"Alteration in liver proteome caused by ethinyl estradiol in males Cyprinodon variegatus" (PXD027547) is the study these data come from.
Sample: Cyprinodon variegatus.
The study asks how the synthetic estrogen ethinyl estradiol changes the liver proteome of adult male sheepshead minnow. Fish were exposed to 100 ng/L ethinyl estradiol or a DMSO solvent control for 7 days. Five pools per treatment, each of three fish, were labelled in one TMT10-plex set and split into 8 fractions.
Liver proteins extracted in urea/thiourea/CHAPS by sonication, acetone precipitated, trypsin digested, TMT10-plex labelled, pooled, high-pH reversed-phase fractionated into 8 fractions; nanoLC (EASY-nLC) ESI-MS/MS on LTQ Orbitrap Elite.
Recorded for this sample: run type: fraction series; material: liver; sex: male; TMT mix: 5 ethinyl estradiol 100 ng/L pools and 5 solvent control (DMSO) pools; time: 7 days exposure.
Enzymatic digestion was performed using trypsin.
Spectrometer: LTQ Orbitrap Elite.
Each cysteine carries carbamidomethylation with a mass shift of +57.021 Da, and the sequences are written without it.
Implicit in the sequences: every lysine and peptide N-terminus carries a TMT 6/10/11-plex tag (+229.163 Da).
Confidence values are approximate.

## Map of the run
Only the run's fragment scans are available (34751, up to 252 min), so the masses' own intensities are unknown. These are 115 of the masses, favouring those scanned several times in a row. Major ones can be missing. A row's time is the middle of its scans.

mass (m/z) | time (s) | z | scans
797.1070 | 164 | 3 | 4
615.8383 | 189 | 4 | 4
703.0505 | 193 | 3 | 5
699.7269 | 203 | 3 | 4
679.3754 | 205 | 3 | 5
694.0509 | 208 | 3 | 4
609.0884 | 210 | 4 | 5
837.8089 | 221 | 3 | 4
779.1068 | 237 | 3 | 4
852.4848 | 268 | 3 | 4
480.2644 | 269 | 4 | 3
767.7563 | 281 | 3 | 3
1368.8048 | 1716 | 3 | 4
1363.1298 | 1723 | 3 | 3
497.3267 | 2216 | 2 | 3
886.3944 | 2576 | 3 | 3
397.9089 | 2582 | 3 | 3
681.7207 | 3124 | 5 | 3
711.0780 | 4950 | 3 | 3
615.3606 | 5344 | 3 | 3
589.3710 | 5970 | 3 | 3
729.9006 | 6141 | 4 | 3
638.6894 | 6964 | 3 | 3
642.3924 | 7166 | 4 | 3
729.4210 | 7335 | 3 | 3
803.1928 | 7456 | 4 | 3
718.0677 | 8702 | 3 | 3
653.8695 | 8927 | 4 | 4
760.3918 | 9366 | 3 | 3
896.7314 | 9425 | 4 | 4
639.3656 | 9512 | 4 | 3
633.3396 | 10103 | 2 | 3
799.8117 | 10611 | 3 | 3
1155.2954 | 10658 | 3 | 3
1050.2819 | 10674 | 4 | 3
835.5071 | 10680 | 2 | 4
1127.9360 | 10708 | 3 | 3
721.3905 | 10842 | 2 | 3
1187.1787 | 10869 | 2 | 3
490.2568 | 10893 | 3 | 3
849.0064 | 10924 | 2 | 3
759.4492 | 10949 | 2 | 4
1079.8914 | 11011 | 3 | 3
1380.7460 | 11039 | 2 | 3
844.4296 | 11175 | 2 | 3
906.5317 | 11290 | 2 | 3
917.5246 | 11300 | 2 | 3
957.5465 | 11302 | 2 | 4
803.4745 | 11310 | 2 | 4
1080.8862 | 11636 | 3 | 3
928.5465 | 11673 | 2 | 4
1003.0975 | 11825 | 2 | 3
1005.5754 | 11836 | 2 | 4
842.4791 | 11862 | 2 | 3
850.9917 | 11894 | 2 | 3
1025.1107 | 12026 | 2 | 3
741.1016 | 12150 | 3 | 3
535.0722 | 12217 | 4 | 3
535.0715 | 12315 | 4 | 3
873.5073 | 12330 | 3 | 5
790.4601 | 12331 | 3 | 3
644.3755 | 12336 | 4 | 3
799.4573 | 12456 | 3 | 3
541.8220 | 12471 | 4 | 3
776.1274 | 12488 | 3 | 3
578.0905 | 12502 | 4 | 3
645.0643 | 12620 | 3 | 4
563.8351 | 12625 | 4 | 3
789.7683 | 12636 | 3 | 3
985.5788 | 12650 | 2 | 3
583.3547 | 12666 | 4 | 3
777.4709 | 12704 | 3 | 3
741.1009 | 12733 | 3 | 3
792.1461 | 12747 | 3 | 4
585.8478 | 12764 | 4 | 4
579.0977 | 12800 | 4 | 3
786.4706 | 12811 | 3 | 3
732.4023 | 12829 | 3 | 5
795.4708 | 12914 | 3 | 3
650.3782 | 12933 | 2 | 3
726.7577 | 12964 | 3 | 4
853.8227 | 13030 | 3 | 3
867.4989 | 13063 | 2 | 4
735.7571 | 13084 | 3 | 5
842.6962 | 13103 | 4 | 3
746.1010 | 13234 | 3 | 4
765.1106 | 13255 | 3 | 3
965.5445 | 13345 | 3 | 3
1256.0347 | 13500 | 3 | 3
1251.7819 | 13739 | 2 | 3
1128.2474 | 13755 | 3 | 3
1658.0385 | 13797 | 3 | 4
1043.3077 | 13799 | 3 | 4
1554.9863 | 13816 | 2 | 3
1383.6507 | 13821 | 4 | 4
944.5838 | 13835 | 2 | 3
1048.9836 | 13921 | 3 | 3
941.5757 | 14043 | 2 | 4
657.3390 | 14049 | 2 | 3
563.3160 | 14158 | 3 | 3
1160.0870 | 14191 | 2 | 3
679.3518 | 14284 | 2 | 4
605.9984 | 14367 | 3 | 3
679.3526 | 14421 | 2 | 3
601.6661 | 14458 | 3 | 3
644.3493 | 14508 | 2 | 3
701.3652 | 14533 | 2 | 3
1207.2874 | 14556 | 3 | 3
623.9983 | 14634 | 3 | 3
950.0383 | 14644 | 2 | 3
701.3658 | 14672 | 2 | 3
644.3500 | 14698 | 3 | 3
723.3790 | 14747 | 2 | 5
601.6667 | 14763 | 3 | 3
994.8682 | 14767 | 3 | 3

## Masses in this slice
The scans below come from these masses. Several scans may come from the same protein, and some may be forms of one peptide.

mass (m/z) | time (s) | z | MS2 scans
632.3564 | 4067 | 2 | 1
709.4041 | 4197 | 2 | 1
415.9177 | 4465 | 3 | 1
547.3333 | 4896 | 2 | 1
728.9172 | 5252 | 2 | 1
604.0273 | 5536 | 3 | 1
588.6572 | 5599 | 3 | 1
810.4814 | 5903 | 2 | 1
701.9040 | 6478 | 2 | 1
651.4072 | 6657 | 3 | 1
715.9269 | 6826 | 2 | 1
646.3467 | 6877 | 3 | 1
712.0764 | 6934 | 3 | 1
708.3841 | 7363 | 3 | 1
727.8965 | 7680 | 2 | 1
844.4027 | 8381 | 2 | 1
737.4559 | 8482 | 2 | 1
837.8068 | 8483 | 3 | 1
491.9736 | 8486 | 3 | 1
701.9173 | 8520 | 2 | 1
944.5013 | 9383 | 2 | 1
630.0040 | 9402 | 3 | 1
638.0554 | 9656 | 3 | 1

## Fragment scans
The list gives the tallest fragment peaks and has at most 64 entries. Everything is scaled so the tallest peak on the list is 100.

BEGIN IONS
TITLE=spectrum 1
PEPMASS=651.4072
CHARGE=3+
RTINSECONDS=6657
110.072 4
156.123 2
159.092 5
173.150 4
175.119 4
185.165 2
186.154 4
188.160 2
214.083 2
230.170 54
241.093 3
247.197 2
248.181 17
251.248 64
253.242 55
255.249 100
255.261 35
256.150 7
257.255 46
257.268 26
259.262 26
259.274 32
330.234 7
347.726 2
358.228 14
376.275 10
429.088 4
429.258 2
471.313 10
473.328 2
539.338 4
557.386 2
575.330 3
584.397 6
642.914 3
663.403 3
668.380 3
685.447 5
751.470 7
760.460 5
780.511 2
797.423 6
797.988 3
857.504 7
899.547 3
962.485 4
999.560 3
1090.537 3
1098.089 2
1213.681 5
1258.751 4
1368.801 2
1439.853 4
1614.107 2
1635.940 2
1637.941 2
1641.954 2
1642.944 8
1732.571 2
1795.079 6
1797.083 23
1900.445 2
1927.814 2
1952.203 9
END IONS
Peak assignments:
376.28  y1 +K
539.34  y2 +Y
668.38  y3 +E
797.42  y4 +E
1368.80  y7 +TLK
797.99  y9^2 +LL
358.23  b1 +Q
471.31  b2 +L
584.40  b3 +L
685.45  b4 +T
642.91  b7^2 +LKE
780.51  b5-H2O
330.23  a1
1952.20  p
230.17  tag ion
Sequences that fit:
- QLLTLKEEYK 0.90

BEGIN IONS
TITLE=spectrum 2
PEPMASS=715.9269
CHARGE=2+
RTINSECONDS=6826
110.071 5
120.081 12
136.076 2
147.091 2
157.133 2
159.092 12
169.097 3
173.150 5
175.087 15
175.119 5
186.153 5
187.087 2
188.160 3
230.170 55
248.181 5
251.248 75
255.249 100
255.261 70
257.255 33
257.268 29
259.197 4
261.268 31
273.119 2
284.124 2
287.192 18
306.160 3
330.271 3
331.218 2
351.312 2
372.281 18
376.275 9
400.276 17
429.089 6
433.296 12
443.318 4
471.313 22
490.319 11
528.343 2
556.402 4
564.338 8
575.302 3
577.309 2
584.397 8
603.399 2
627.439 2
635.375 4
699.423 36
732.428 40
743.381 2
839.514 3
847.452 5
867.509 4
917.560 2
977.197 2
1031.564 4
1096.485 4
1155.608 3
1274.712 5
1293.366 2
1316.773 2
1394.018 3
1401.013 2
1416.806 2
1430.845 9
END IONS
Peak assignments:
376.28  y1 +K
433.30  y2 +G
564.34  y3 +M
635.38  y4 +A
732.43  y5 +P
847.45  y6 +D
287.19  b1 +G
400.28  b2 +I
471.31  b3 +A
584.40  b4 +L
699.42  b5 +D
867.51  b7 +PA
259.20  a1
372.28  a2
443.32  a3
556.40  a4
839.51  a7
1430.85  p
284.12  internal-DPA
230.17  tag ion
Sequences that fit:
- GIALDPAMGK 0.99

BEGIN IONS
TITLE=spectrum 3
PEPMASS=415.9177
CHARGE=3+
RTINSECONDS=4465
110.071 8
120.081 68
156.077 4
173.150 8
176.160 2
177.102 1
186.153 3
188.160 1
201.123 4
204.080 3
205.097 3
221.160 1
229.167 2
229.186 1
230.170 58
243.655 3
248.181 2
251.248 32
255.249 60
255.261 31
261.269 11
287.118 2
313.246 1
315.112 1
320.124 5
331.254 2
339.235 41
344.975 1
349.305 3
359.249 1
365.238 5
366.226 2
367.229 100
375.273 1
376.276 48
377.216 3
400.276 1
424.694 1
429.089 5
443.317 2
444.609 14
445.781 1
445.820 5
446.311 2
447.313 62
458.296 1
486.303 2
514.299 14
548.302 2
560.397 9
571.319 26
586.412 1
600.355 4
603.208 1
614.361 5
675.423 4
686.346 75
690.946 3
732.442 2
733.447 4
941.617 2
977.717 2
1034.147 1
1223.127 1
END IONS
Peak assignments:
376.28  y1 +K
447.31  y2 +A
560.40  y3 +L
675.42  y4 +D
732.44  y5 +G
367.23  b1 +H
514.30  b2 +F
571.32  b3 +G
686.35  b4 +D
359.25  y1-NH3
339.24  a1
486.30  a2
177.10  internal-FG-CO
205.10  internal-FG
320.12  internal-FGD
110.07  imm. H
120.08  imm. F
230.17  tag ion
Sequences that fit:
- HFGDLAK 0.99

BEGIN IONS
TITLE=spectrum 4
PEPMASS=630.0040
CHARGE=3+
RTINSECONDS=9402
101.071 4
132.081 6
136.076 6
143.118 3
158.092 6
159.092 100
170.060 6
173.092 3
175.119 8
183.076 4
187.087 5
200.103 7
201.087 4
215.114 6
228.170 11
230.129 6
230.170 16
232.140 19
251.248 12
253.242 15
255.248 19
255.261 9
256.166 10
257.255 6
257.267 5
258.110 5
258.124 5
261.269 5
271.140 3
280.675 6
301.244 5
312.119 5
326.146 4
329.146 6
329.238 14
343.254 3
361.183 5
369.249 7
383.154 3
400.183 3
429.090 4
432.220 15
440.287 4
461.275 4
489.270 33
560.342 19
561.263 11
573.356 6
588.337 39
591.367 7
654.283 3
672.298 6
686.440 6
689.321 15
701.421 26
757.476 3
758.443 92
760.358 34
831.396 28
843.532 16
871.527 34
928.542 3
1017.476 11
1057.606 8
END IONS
Peak assignments:
175.12  y1 +R
232.14  y2 +G
361.18  y3 +E
432.22  y4 +A
561.26  y5 +E
689.32  y6 +Q
760.36  y7 +A
831.40  y8 +A
1017.48  y9 +W
329.24  b1 +V
489.27  b2 +C
588.34  b3 +V
701.42  b4 +L
758.44  b5 +G
871.53  b6 +L
1057.61  b7 +W
158.09  y1-NH3
215.11  y2-NH3
672.30  y6-NH3
301.24  a1
461.28  a2
560.34  a3
843.53  a6
173.09  internal-EA-CO
183.08  internal-EA-H2O
200.10  internal-AQ
201.09  internal-EA
230.13  internal-WA-CO
258.11  internal-QE
258.12  internal-WA
271.14  internal-AAQ
329.15  internal-AQE
400.18  internal-AAQE
101.07  imm. Q
159.09  imm. W
230.17  tag ion
Sequences that fit:
- VCVLGLWAAQEAEGR 0.99

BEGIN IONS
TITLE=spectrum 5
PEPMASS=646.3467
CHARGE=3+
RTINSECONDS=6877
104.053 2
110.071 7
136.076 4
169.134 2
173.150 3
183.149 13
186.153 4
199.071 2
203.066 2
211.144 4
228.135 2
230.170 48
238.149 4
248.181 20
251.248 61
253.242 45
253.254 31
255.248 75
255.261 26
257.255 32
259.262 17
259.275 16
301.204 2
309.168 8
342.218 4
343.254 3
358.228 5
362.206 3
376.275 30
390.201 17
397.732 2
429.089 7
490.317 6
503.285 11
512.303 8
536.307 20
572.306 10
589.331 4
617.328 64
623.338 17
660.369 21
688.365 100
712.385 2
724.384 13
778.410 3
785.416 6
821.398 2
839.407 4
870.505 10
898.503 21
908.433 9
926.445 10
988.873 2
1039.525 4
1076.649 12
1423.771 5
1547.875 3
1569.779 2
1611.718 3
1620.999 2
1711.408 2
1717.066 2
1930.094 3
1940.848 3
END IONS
Peak assignments:
376.28  y1 +K
536.31  y2 +C
623.34  y3 +S
724.38  y4 +T
839.41  y5 +D
926.45  y6 +S
1039.53  y7 +L
390.20  b1 +C
503.29  b2 +L
617.33  b3 +N
688.37  b4 +A
785.42  b5 +P
898.50  b6 +I
821.40  y5-H2O
908.43  y6-H2O
362.21  a1
589.33  a3
660.37  a4
870.51  a6
230.17  tag ion
Sequences that fit:
- CLNAPILSDTSCK 0.99

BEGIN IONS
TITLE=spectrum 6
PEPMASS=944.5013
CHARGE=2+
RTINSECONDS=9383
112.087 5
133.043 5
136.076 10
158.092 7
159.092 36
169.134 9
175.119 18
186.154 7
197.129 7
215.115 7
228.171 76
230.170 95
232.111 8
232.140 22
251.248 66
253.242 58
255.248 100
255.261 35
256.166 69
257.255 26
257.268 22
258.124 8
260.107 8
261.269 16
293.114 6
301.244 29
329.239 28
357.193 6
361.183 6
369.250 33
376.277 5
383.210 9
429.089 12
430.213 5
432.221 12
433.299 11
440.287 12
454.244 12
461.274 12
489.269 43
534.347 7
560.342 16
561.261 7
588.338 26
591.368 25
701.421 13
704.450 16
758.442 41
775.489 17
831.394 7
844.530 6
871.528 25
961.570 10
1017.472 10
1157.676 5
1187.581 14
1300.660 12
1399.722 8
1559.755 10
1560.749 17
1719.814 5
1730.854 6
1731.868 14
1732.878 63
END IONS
Same neutral mass as scan 4, in a different charge state and at about the same time. The peaks in common include scan 4's b6, y1, y2, y3, y4, y5, y8 and y9.
Peak assignments:
175.12  y1 +R
232.14  y2 +G
361.18  y3 +E
432.22  y4 +A
561.26  y5 +E
831.39  y8 +AAQ
1017.47  y9 +W
1187.58  y11 +GL
1300.66  y12 +L
1399.72  y13 +V
1559.76  y14 +C
329.24  b1 +V
489.27  b2 +C
588.34  b3 +V
701.42  b4 +L
758.44  b5 +G
871.53  b6 +L
158.09  y1-NH3
215.12  y2-NH3
301.24  a1
461.27  a2
560.34  a3
357.19  internal-GLW
430.21  internal-CVLG
112.09  imm. R-NH3
133.04  imm. C(cam)
159.09  imm. W
230.17  tag ion
1560.75  y14 isotope
Sequences that fit:
- VCVLGLWAAQEAEGR 0.99

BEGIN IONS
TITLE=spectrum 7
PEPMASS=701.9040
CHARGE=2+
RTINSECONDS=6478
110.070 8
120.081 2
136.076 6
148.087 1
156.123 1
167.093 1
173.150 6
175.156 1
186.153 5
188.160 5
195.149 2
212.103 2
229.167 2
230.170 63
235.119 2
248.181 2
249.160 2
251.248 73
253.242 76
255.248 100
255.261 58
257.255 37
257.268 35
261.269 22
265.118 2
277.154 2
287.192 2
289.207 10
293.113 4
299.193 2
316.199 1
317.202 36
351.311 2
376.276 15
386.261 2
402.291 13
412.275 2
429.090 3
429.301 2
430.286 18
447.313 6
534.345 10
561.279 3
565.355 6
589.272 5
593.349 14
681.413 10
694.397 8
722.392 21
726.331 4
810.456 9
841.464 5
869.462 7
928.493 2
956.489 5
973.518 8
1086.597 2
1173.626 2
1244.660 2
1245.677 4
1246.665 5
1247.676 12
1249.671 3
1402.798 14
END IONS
Peak assignments:
376.28  y1 +K
447.31  y2 +A
534.35  y3 +S
681.41  y4 +F
810.46  y5 +E
973.52  y6 +Y
1086.60  y7 +I
317.20  b1 +S
430.29  b2 +I
593.35  b3 +Y
722.39  b4 +E
869.46  b5 +F
956.49  b6 +S
429.30  y2-H2O
412.28  b2-H2O
289.21  a1
402.29  a2
565.36  a3
694.40  a4
841.46  a5
928.49  a6
1402.80  p
120.08  imm. F
136.08  imm. Y
230.17  tag ion
Sequences that fit:
- SIYEFSAK 0.99

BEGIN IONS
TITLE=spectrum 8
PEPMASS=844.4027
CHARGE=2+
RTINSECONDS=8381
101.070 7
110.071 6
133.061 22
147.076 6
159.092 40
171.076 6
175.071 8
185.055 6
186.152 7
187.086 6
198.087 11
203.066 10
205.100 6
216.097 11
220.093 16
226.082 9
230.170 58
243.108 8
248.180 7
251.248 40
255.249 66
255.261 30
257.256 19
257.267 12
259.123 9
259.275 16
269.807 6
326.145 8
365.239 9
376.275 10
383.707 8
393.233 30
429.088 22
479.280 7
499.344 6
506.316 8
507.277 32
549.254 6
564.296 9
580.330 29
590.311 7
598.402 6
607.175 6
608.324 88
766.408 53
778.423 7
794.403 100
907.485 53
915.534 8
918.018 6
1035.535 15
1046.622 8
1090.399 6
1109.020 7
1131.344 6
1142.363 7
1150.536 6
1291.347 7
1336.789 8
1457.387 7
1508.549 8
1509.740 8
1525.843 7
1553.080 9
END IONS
Peak assignments:
133.06  y1 +N
220.09  y2 +S
393.23  b1 +Y
507.28  b2 +N
608.32  b3 +T
794.40  b4 +W
907.49  b5 +I
203.07  y2-NH3
590.31  b3-H2O
365.24  a1
479.28  a2
580.33  a3
766.41  a4
147.08  internal-SS-CO
175.07  internal-SS
198.09  internal-NT-H2O
216.10  internal-NT
243.11  internal-QN
101.07  imm. Q
159.09  imm. W
230.17  tag ion
Sequences that fit:
- YNTWIQNTMSSN 0.99

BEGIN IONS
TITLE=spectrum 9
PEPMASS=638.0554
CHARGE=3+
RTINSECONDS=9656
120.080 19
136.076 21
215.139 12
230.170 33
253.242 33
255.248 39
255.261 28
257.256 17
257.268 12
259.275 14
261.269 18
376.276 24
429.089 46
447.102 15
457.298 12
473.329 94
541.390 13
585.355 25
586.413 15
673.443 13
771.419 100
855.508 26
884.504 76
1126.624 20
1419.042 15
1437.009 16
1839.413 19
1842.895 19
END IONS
Peak assignments:
376.28  y1 +K
473.33  y2 +P
586.41  y3 +L
673.44  y4 +S
457.30  b2 +NL
585.36  b3 +Q
771.42  b5 +EG
884.50  b6 +L
1126.62  b8 +LE
230.17  tag ion
Sequences that fit:
- NLQEGLLELSLPK 0.99

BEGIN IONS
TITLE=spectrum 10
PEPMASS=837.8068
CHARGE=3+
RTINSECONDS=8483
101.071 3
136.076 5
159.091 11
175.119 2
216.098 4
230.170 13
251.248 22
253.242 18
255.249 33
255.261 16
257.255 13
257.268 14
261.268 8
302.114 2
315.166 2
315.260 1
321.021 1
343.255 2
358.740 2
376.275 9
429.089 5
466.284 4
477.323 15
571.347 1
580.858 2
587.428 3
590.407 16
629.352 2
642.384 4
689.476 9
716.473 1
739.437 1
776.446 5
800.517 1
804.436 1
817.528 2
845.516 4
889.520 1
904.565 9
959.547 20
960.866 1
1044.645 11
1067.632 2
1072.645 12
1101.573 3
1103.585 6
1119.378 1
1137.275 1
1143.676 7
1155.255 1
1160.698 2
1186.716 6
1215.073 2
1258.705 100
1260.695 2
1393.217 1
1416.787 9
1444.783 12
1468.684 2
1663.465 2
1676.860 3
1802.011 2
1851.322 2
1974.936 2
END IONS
Peak assignments:
376.28  y1 +K
477.32  y2 +T
590.41  y3 +I
689.48  y4 +V
817.53  y5 +Q
904.57  y6 +S
1067.63  y7 +Y
587.43  b1 +K
716.47  b2 +E
358.74  b2^2
845.52  b3 +E
959.55  b4 +N
1072.65  b5 +L
1143.68  b6 +A
1258.71  b7 +D
1444.78  b8 +W
1676.86  b10-H2O
1044.65  a5
1416.79  a8
216.10  internal-SQ
302.11  internal-DW
315.17  internal-SQV
101.07  imm. Q
136.08  imm. Y
159.09  imm. W
230.17  tag ion
Sequences that fit:
- KEENLADWYSQVITK 0.99

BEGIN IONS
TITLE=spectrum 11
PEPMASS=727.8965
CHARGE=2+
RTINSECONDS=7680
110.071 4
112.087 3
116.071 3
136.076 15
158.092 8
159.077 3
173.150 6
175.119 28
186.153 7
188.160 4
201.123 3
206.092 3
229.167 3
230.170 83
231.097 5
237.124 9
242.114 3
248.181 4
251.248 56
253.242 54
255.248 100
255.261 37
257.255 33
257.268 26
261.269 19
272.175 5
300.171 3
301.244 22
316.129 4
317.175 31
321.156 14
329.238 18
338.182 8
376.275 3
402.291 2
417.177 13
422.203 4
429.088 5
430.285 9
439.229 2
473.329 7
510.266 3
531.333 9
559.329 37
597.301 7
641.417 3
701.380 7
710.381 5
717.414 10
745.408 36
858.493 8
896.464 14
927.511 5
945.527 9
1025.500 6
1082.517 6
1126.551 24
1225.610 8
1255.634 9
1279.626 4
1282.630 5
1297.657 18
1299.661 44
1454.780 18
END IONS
Peak assignments:
175.12  y1 +R
338.18  y2 +Y
439.23  y3 +T
510.27  y4 +A
597.30  y5 +S
710.38  y6 +I
896.46  y7 +W
1025.50  y8 +E
1126.55  y9 +T
329.24  b1 +V
430.29  b2 +T
559.33  b3 +E
745.41  b4 +W
858.49  b5 +I
945.53  b6 +S
158.09  y1-NH3
321.16  y2-NH3
422.20  y3-NH3
927.51  b6-H2O
301.24  a1
402.29  a2
531.33  a3
717.41  a4
1454.78  p
417.18  internal-TEW
112.09  imm. R-NH3
136.08  imm. Y
230.17  tag ion
Sequences that fit:
- VTEWISATYR 0.99

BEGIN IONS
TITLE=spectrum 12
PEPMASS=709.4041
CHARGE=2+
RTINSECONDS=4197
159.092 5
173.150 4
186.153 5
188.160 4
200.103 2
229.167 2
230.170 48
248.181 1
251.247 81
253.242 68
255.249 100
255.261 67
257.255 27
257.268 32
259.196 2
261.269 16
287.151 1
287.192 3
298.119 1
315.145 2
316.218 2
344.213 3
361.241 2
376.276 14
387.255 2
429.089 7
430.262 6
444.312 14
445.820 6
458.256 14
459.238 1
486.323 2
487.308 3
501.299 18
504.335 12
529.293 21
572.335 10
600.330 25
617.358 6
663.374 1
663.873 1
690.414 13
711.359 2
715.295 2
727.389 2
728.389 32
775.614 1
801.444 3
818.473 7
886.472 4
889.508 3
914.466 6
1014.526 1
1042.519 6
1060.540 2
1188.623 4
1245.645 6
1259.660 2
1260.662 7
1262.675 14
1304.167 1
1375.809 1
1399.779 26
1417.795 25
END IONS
Peak assignments:
376.28  y1 +K
504.34  y2 +Q
690.41  y3 +W
818.47  y4 +Q
889.51  y5 +A
287.19  b1 +G
344.21  b2 +G
458.26  b3 +N
529.29  b4 +A
600.33  b5 +A
728.39  b6 +Q
914.47  b7 +W
1042.52  b8 +Q
486.32  y2-H2O
487.31  y2-NH3
801.44  y4-NH3
711.36  b6-NH3
259.20  a1
316.22  a2
430.26  a3
501.30  a4
572.34  a5
886.47  a7
1014.53  a8
1417.80  p
159.09  imm. W
230.17  tag ion
Sequences that fit:
- GGNAAQWQK 0.99

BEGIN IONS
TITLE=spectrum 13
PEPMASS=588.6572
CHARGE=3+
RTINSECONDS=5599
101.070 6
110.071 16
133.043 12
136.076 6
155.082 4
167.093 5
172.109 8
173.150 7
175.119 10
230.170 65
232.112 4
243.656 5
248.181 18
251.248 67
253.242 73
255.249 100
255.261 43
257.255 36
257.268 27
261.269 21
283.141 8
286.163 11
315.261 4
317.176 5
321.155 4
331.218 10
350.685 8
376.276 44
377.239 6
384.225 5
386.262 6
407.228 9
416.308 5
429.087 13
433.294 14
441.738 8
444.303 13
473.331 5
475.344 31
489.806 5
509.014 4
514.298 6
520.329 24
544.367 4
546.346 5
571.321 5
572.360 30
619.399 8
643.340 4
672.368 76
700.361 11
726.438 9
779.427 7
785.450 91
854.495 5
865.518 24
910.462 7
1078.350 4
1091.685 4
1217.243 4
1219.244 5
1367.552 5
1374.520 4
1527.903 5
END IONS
Peak assignments:
376.28  y1 +K
433.29  y2 +G
520.33  y3 +S
619.40  y4 +V
779.43  y5 +C
910.46  y6 +M
331.22  b1 +T
444.30  b2 +L
572.36  b3 +Q
726.44  b5 +PG
854.50  b6 +Q
416.31  a2
544.37  a3
101.07  imm. Q
133.04  imm. C(cam)
230.17  tag ion
Sequences that fit:
- TLQPGQMCVSGK 0.99

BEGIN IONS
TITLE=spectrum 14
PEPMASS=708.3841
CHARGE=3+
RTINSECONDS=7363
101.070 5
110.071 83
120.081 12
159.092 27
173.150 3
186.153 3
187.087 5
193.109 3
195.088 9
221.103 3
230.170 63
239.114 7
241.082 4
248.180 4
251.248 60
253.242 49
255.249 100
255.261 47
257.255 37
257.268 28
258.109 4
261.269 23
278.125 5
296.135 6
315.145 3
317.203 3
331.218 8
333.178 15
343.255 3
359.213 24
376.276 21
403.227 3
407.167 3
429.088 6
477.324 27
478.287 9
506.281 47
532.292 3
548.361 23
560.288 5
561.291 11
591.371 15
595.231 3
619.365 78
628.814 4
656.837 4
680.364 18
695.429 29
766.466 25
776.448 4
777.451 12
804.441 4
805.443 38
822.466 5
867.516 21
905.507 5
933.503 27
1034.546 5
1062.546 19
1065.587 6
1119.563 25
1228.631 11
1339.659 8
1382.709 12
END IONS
Peak assignments:
376.28  y1 +K
477.32  y2 +T
548.36  y3 +A
695.43  y4 +F
766.47  y5 +A
867.52  y6 +T
359.21  b1 +E
506.28  b2 +F
619.37  b3 +L
805.44  b4 +W
933.50  b5 +Q
1062.55  b6 +E
1119.56  b7 +G
628.81  b8^2 +H
1339.66  b9-H2O
331.22  a1
478.29  a2
591.37  a3
777.45  a4
905.51  a5
1034.55  a6
195.09  internal-GH
221.10  internal-HT-H2O
239.11  internal-HT
258.11  internal-QE
278.13  internal-GHT-H2O
296.14  internal-GHT
315.15  internal-WQ
101.07  imm. Q
110.07  imm. H
120.08  imm. F
159.09  imm. W
230.17  tag ion
Sequences that fit:
- EFLWQEGHTAFATK 0.99

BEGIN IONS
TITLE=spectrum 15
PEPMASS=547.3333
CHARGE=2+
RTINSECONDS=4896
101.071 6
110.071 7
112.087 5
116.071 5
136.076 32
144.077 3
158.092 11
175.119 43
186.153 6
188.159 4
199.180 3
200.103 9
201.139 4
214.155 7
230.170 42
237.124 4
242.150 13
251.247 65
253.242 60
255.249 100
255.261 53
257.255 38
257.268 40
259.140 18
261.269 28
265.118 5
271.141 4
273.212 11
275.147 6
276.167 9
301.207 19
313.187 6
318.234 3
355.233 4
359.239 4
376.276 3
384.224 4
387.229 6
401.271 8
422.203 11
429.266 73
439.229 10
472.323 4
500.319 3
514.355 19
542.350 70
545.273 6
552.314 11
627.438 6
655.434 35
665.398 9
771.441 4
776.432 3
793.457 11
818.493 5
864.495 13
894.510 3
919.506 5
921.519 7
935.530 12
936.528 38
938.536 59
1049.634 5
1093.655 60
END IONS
Peak assignments:
175.12  y1 +R
276.17  y2 +T
439.23  y3 +Y
552.31  y4 +I
665.40  y5 +L
793.46  y6 +Q
301.21  b1 +A
429.27  b2 +Q
542.35  b3 +L
655.43  b4 +I
818.49  b5 +Y
158.09  y1-NH3
259.14  y2-NH3
422.20  y3-NH3
776.43  y6-NH3
273.21  a1
401.27  a2
514.36  a3
627.44  a4
1093.66  p
355.23  internal-QLI
101.07  imm. Q
112.09  imm. R-NH3
136.08  imm. Y
230.17  tag ion
Sequences that fit:
- AQLIYTR 0.99

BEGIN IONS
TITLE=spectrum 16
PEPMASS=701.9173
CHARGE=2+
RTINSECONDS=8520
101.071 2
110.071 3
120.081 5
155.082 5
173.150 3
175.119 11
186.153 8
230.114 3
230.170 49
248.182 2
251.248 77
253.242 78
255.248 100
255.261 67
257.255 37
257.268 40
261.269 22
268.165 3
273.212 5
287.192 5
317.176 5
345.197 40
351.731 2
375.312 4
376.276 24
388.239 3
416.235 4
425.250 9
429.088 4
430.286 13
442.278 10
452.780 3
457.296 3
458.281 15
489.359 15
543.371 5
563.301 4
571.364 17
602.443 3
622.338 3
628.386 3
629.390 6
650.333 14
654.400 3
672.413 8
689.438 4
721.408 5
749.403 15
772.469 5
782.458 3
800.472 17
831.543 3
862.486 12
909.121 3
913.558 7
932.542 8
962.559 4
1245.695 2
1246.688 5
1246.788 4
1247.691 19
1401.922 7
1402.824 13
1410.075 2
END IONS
Peak assignments:
175.12  y1 +R
442.28  y4 +PGL
287.19  b1 +G
416.24  b2 +E
563.30  b3 +F
650.33  b4 +S
749.40  b5 +V
862.49  b6 +L
425.25  y4-NH3
388.24  a2
622.34  a4
721.41  a5
1402.82  p
120.08  imm. F
230.17  tag ion
Sequences that fit:
- GEFSVLVPGLR 0.90
Looks chimeric with: DILTQIIK, charge 2, m/z 701.46; its peaks: y1 376.28, b2 458.28, y2 489.36, b3 571.36, y3 602.44, b4 672.41, b5 800.47, b6 913.56

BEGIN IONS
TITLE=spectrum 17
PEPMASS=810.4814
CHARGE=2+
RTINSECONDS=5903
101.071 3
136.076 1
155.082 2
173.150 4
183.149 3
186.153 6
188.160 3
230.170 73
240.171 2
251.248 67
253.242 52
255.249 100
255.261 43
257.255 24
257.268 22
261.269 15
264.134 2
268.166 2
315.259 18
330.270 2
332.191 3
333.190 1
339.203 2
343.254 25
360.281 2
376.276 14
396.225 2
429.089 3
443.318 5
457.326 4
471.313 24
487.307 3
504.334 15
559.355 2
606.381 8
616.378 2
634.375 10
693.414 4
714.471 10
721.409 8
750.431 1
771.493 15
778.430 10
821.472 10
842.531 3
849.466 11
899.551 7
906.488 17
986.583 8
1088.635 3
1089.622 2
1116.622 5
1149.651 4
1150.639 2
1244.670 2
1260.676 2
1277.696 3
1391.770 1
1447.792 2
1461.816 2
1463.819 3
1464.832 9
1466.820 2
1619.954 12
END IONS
Peak assignments:
376.28  y1 +K
504.33  y2 +Q
714.47  y4 +PI
771.49  y5 +G
842.53  y6 +A
899.55  y7 +G
986.58  y8 +S
1149.65  y9 +Y
1277.70  y10 +Q
343.25  b1 +L
471.31  b2 +Q
634.38  b3 +Y
721.41  b4 +S
778.43  b5 +G
849.47  b6 +A
906.49  b7 +G
1116.62  b9 +PI
487.31  y2-NH3
1260.68  y10-NH3
315.26  a1
443.32  a2
606.38  a3
693.41  a4
750.43  a5
821.47  a6
1088.64  a9
1619.95  p
268.17  internal-GPI
339.20  internal-PIQ
396.23  internal-GPIQ
101.07  imm. Q
136.08  imm. Y
230.17  tag ion
Sequences that fit:
- LQYSGAGPIQK 0.99

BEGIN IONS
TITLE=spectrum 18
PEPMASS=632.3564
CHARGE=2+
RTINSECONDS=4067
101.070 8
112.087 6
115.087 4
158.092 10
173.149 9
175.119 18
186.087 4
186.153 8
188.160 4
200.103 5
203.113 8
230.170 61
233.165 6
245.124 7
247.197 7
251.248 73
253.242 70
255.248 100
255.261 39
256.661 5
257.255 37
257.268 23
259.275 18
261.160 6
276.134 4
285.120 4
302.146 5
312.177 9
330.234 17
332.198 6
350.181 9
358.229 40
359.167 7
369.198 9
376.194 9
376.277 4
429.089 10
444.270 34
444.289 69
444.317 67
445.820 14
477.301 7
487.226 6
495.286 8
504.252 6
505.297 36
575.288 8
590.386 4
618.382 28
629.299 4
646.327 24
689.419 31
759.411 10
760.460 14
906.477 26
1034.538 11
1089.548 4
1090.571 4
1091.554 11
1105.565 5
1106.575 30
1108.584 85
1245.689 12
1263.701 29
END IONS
Peak assignments:
175.12  y1 +R
376.19  y4 +GGS
504.25  y5 +Q
575.29  y6 +A
646.33  y7 +A
759.41  y8 +I
906.48  y9 +F
358.23  b1 +Q
505.30  b2 +F
618.38  b3 +I
689.42  b4 +A
760.46  b5 +A
158.09  y1-NH3
245.12  y2-NH3
302.15  y3-NH3
359.17  y4-NH3
487.23  y5-NH3
629.30  y7-NH3
330.23  a1
477.30  a2
590.39  a3
1263.70  p
332.20  internal-FIA
101.07  imm. Q
112.09  imm. R-NH3
230.17  tag ion
Sequences that fit:
- QFIAAQGGSR 0.99

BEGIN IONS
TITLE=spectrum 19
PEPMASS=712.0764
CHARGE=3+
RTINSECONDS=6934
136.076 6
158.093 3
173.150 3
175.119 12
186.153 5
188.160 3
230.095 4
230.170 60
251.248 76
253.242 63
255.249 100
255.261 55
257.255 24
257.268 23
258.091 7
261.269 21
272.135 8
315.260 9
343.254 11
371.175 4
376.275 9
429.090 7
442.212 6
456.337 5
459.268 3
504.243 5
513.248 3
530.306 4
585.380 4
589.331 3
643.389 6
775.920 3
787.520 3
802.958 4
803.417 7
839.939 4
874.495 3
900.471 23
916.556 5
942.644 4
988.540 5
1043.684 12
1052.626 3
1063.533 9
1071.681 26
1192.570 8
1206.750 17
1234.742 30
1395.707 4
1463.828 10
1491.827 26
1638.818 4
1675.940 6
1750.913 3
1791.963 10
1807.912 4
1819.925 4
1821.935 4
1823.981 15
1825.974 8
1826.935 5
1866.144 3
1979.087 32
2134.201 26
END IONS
Peak assignments:
175.12  y1 +R
459.27  y4 +AVN
530.31  y5 +A
643.39  y6 +L
803.42  y7 +C
900.47  y8 +P
1063.53  y9 +Y
1192.57  y10 +E
839.94  y12^2 +EK
1791.96  y13 +L
343.25  b1 +I
456.34  b2 +L
585.38  b3 +E
942.64  b4 +K
1071.68  b5 +E
1234.74  b6 +Y
1491.83  b8 +PC
802.96  b9^2 +L
1675.94  b10 +A
158.09  y1-NH3
272.14  y2-NH3
315.26  a1
1043.68  a5
1206.75  a6
1463.83  a8
2134.20  p
371.18  internal-PCL
442.21  internal-PCLA
513.25  internal-PCLAA
136.08  imm. Y
230.17  tag ion
Sequences that fit:
- ILEKEYPCLAAVNR 0.99

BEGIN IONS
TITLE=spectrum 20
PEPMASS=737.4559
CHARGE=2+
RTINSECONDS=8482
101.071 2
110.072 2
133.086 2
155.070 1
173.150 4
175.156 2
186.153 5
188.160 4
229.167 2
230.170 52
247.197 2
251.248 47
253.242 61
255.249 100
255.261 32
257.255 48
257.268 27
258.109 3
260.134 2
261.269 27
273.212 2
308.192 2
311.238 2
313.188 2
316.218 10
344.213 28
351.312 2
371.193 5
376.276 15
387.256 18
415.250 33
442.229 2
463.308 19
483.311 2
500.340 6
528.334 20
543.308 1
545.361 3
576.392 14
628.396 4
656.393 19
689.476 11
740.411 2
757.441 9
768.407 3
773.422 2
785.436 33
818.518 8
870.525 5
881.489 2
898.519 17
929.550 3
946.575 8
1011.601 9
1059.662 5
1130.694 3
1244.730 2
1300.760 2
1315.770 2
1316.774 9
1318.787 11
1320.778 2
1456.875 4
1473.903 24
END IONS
Peak assignments:
376.28  y1 +K
463.31  y2 +S
576.39  y3 +L
689.48  y4 +L
818.52  y5 +E
946.58  y6 +Q
1059.66  y7 +L
1130.69  y8 +A
344.21  b1 +N
415.25  b2 +A
528.33  b3 +L
656.39  b4 +Q
785.44  b5 +E
898.52  b6 +L
1011.60  b7 +L
929.55  y6-NH3
768.41  b5-NH3
881.49  b6-NH3
316.22  a1
387.26  a2
500.34  a3
628.40  a4
757.44  a5
870.53  a6
1473.90  p
313.19  internal-ALQ
371.19  internal-LQE
442.23  internal-ALQE
101.07  imm. Q
230.17  tag ion
Sequences that fit:
- NALQELLSK 0.99

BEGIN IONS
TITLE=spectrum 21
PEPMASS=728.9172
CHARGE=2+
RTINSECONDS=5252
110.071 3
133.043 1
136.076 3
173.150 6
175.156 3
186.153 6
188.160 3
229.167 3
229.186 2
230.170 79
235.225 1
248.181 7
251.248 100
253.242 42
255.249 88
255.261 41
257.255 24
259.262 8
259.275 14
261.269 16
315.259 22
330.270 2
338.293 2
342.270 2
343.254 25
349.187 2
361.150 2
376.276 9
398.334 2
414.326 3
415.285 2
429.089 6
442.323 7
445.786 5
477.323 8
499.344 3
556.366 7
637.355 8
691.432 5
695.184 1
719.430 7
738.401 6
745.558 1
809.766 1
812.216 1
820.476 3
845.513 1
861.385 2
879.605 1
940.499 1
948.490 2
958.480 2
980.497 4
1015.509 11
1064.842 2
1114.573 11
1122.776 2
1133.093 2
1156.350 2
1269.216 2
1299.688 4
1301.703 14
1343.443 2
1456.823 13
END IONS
Peak assignments:
376.28  y1 +K
477.32  y2 +T
637.36  y3 +C
738.40  y4 +T
958.48  y6 +GY
1015.51  y7 +G
1114.57  y8 +V
343.25  b1 +I
442.32  b2 +V
499.34  b3 +G
556.37  b4 +G
719.43  b5 +Y
820.48  b6 +T
315.26  a1
414.33  a2
691.43  a5
1456.82  p
133.04  imm. C(cam)
136.08  imm. Y
230.17  tag ion
Sequences that fit:
- IVGGYTCTK 0.99

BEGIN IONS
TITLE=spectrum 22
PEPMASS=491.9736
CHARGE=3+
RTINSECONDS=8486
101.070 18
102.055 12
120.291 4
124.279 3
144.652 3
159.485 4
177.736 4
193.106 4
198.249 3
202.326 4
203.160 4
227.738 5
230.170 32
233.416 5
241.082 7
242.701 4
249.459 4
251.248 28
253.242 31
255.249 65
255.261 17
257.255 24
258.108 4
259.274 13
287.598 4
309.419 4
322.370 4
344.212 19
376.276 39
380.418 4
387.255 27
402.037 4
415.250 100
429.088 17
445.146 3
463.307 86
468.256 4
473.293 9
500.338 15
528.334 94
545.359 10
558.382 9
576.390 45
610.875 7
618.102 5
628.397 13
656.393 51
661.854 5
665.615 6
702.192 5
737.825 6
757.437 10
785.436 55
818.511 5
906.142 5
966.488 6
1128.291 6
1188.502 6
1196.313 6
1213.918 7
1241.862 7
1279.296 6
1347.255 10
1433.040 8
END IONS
Same neutral mass as scan 20, at another charge and at about the same time. Recurring here: that scan's b2, b3, b4, b5, y1, y2, y3 and y5.
Peak assignments:
376.28  y1 +K
463.31  y2 +S
576.39  y3 +L
818.51  y5 +EL
344.21  b1 +N
415.25  b2 +A
528.33  b3 +L
656.39  b4 +Q
785.44  b5 +E
558.38  y3-H2O
387.26  a2
500.34  a3
628.40  a4
757.44  a5
258.11  internal-QE
101.07  imm. Q
102.06  imm. E
230.17  tag ion
Sequences that fit:
- NALQELLSK 0.99

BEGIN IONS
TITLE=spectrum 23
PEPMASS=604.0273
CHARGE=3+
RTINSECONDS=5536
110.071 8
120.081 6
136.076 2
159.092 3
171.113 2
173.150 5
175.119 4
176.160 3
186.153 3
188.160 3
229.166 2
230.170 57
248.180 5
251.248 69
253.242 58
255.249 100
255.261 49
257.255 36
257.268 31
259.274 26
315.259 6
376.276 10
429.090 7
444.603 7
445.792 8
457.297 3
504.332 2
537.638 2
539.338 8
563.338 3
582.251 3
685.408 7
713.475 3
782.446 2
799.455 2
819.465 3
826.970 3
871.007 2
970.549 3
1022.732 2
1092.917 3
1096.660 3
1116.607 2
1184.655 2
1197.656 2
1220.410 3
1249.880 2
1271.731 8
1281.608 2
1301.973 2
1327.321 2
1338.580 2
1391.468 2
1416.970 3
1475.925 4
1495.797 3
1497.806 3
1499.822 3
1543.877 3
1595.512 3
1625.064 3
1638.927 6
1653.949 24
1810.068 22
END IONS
Peak assignments:
376.28  y1 +K
539.34  y2 +Y
563.34  y5^2 +NKD
457.30  b2 +LN
685.41  b4 +LD
799.46  b5 +N
1271.73  b7 +KD
315.26  a1
1810.07  p
136.08  imm. Y
230.17  tag ion
Sequences that fit:
- LNLDNKDYK 0.65

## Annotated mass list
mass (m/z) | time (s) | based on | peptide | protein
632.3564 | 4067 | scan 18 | QFIAAQGGSR | Bifunctional glutamate/proline--tRNA ligase (A0A3Q2GC26)
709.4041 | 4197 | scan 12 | GGNAAQWQK | Zgc:152830 (A0A3Q2CDE8)
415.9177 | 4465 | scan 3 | HFGDLAK | Cytochrome b-c1 complex subunit 8 (A0A3Q2ED52)
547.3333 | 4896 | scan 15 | AQLIYTR | 40S ribosomal protein S25 (A0A3Q2DZU3)
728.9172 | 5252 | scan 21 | IVGGYTCTK | trypsin (A0A3Q2CMR3)
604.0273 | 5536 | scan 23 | LNLDNKDYK (uncertain) | Bifunctional glutamate/proline--tRNA ligase (A0A3Q2GC26), if the peptide is right
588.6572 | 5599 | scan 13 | TLQPGQMCVSGK | Bifunctional glutamate/proline--tRNA ligase (A0A3Q2GC26)
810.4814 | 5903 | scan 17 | LQYSGAGPIQK | Zgc:152830 (A0A3Q2CDE8)
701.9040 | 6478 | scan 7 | SIYEFSAK | phospholipid-hydroperoxide glutathione peroxidase (A0A3Q2DD15)
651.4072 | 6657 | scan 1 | QLLTLKEEYK | Bifunctional glutamate/proline--tRNA ligase (A0A3Q2GC26)
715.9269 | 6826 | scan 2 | GIALDPAMGK | Low density lipoprotein receptor-related protein 1Ab (A0A3Q2CY79)
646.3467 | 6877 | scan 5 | CLNAPILSDTSCK | trypsin (A0A3Q2CMR3)
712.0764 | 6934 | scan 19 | ILEKEYPCLAAVNR | Zgc:152830 (A0A3Q2CDE8)
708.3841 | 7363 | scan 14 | EFLWQEGHTAFATK | Bifunctional glutamate/proline--tRNA ligase (A0A3Q2GC26)
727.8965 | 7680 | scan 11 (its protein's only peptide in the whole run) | VTEWISATYR | Translocase of outer mitochondrial membrane 6 homolog (yeast) (A0A3Q2CLE4) (rests on one peptide)
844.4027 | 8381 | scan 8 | YNTWIQNTMSSN | trypsin (A0A3Q2CMR3)
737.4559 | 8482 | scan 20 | NALQELLSK | 40S ribosomal protein S25 (A0A3Q2DZU3)
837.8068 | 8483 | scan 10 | KEENLADWYSQVITK | Bifunctional glutamate/proline--tRNA ligase (A0A3Q2GC26)
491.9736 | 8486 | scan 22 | NALQELLSK | 40S ribosomal protein S25 (A0A3Q2DZU3)
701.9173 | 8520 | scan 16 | GEFSVLVPGLR | Low density lipoprotein receptor-related protein 1Ab (A0A3Q2CY79)
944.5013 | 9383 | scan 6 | VCVLGLWAAQEAEGR | Zgc:152830 (A0A3Q2CDE8)
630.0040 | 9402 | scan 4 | VCVLGLWAAQEAEGR | Zgc:152830 (A0A3Q2CDE8)
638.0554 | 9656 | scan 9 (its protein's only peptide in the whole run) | NLQEGLLELSLPK | Angiotensinogen (A0A3Q2EFZ1) (rests on one peptide)

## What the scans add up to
- Scans 1, 10, 13, 14 and 18: 5 peptides of Bifunctional glutamate/proline--tRNA ligase (A0A3Q2GC26). These scans cover residues 452-461, 830-839, 1074-1088, 1220-1233 and 1542-1553 of its 1566 residues. Scan 23 may belong here too.
- Scans 2 and 16: 2 peptides of Low density lipoprotein receptor-related protein 1Ab (A0A3Q2CY79). These scans cover residues 300-309 and 1222-1232 of its 4441 residues.
- Scans 4, 6, 12, 17 and 19: 4 peptides of Zgc:152830 (A0A3Q2CDE8). These scans cover residues 150-164, 219-232, 247-257 and 403-411 of its 517 residues.
- Scans 5, 8 and 21: 3 peptides of trypsin (A0A3Q2CMR3). These scans cover residues 23-31, 159-171 and 234-245 of its 245 residues.
- Scans 15, 20 and 22: 2 peptides of 40S ribosomal protein S25 (A0A3Q2DZU3). These scans cover residues 84-92 and 103-109 of its 123 residues.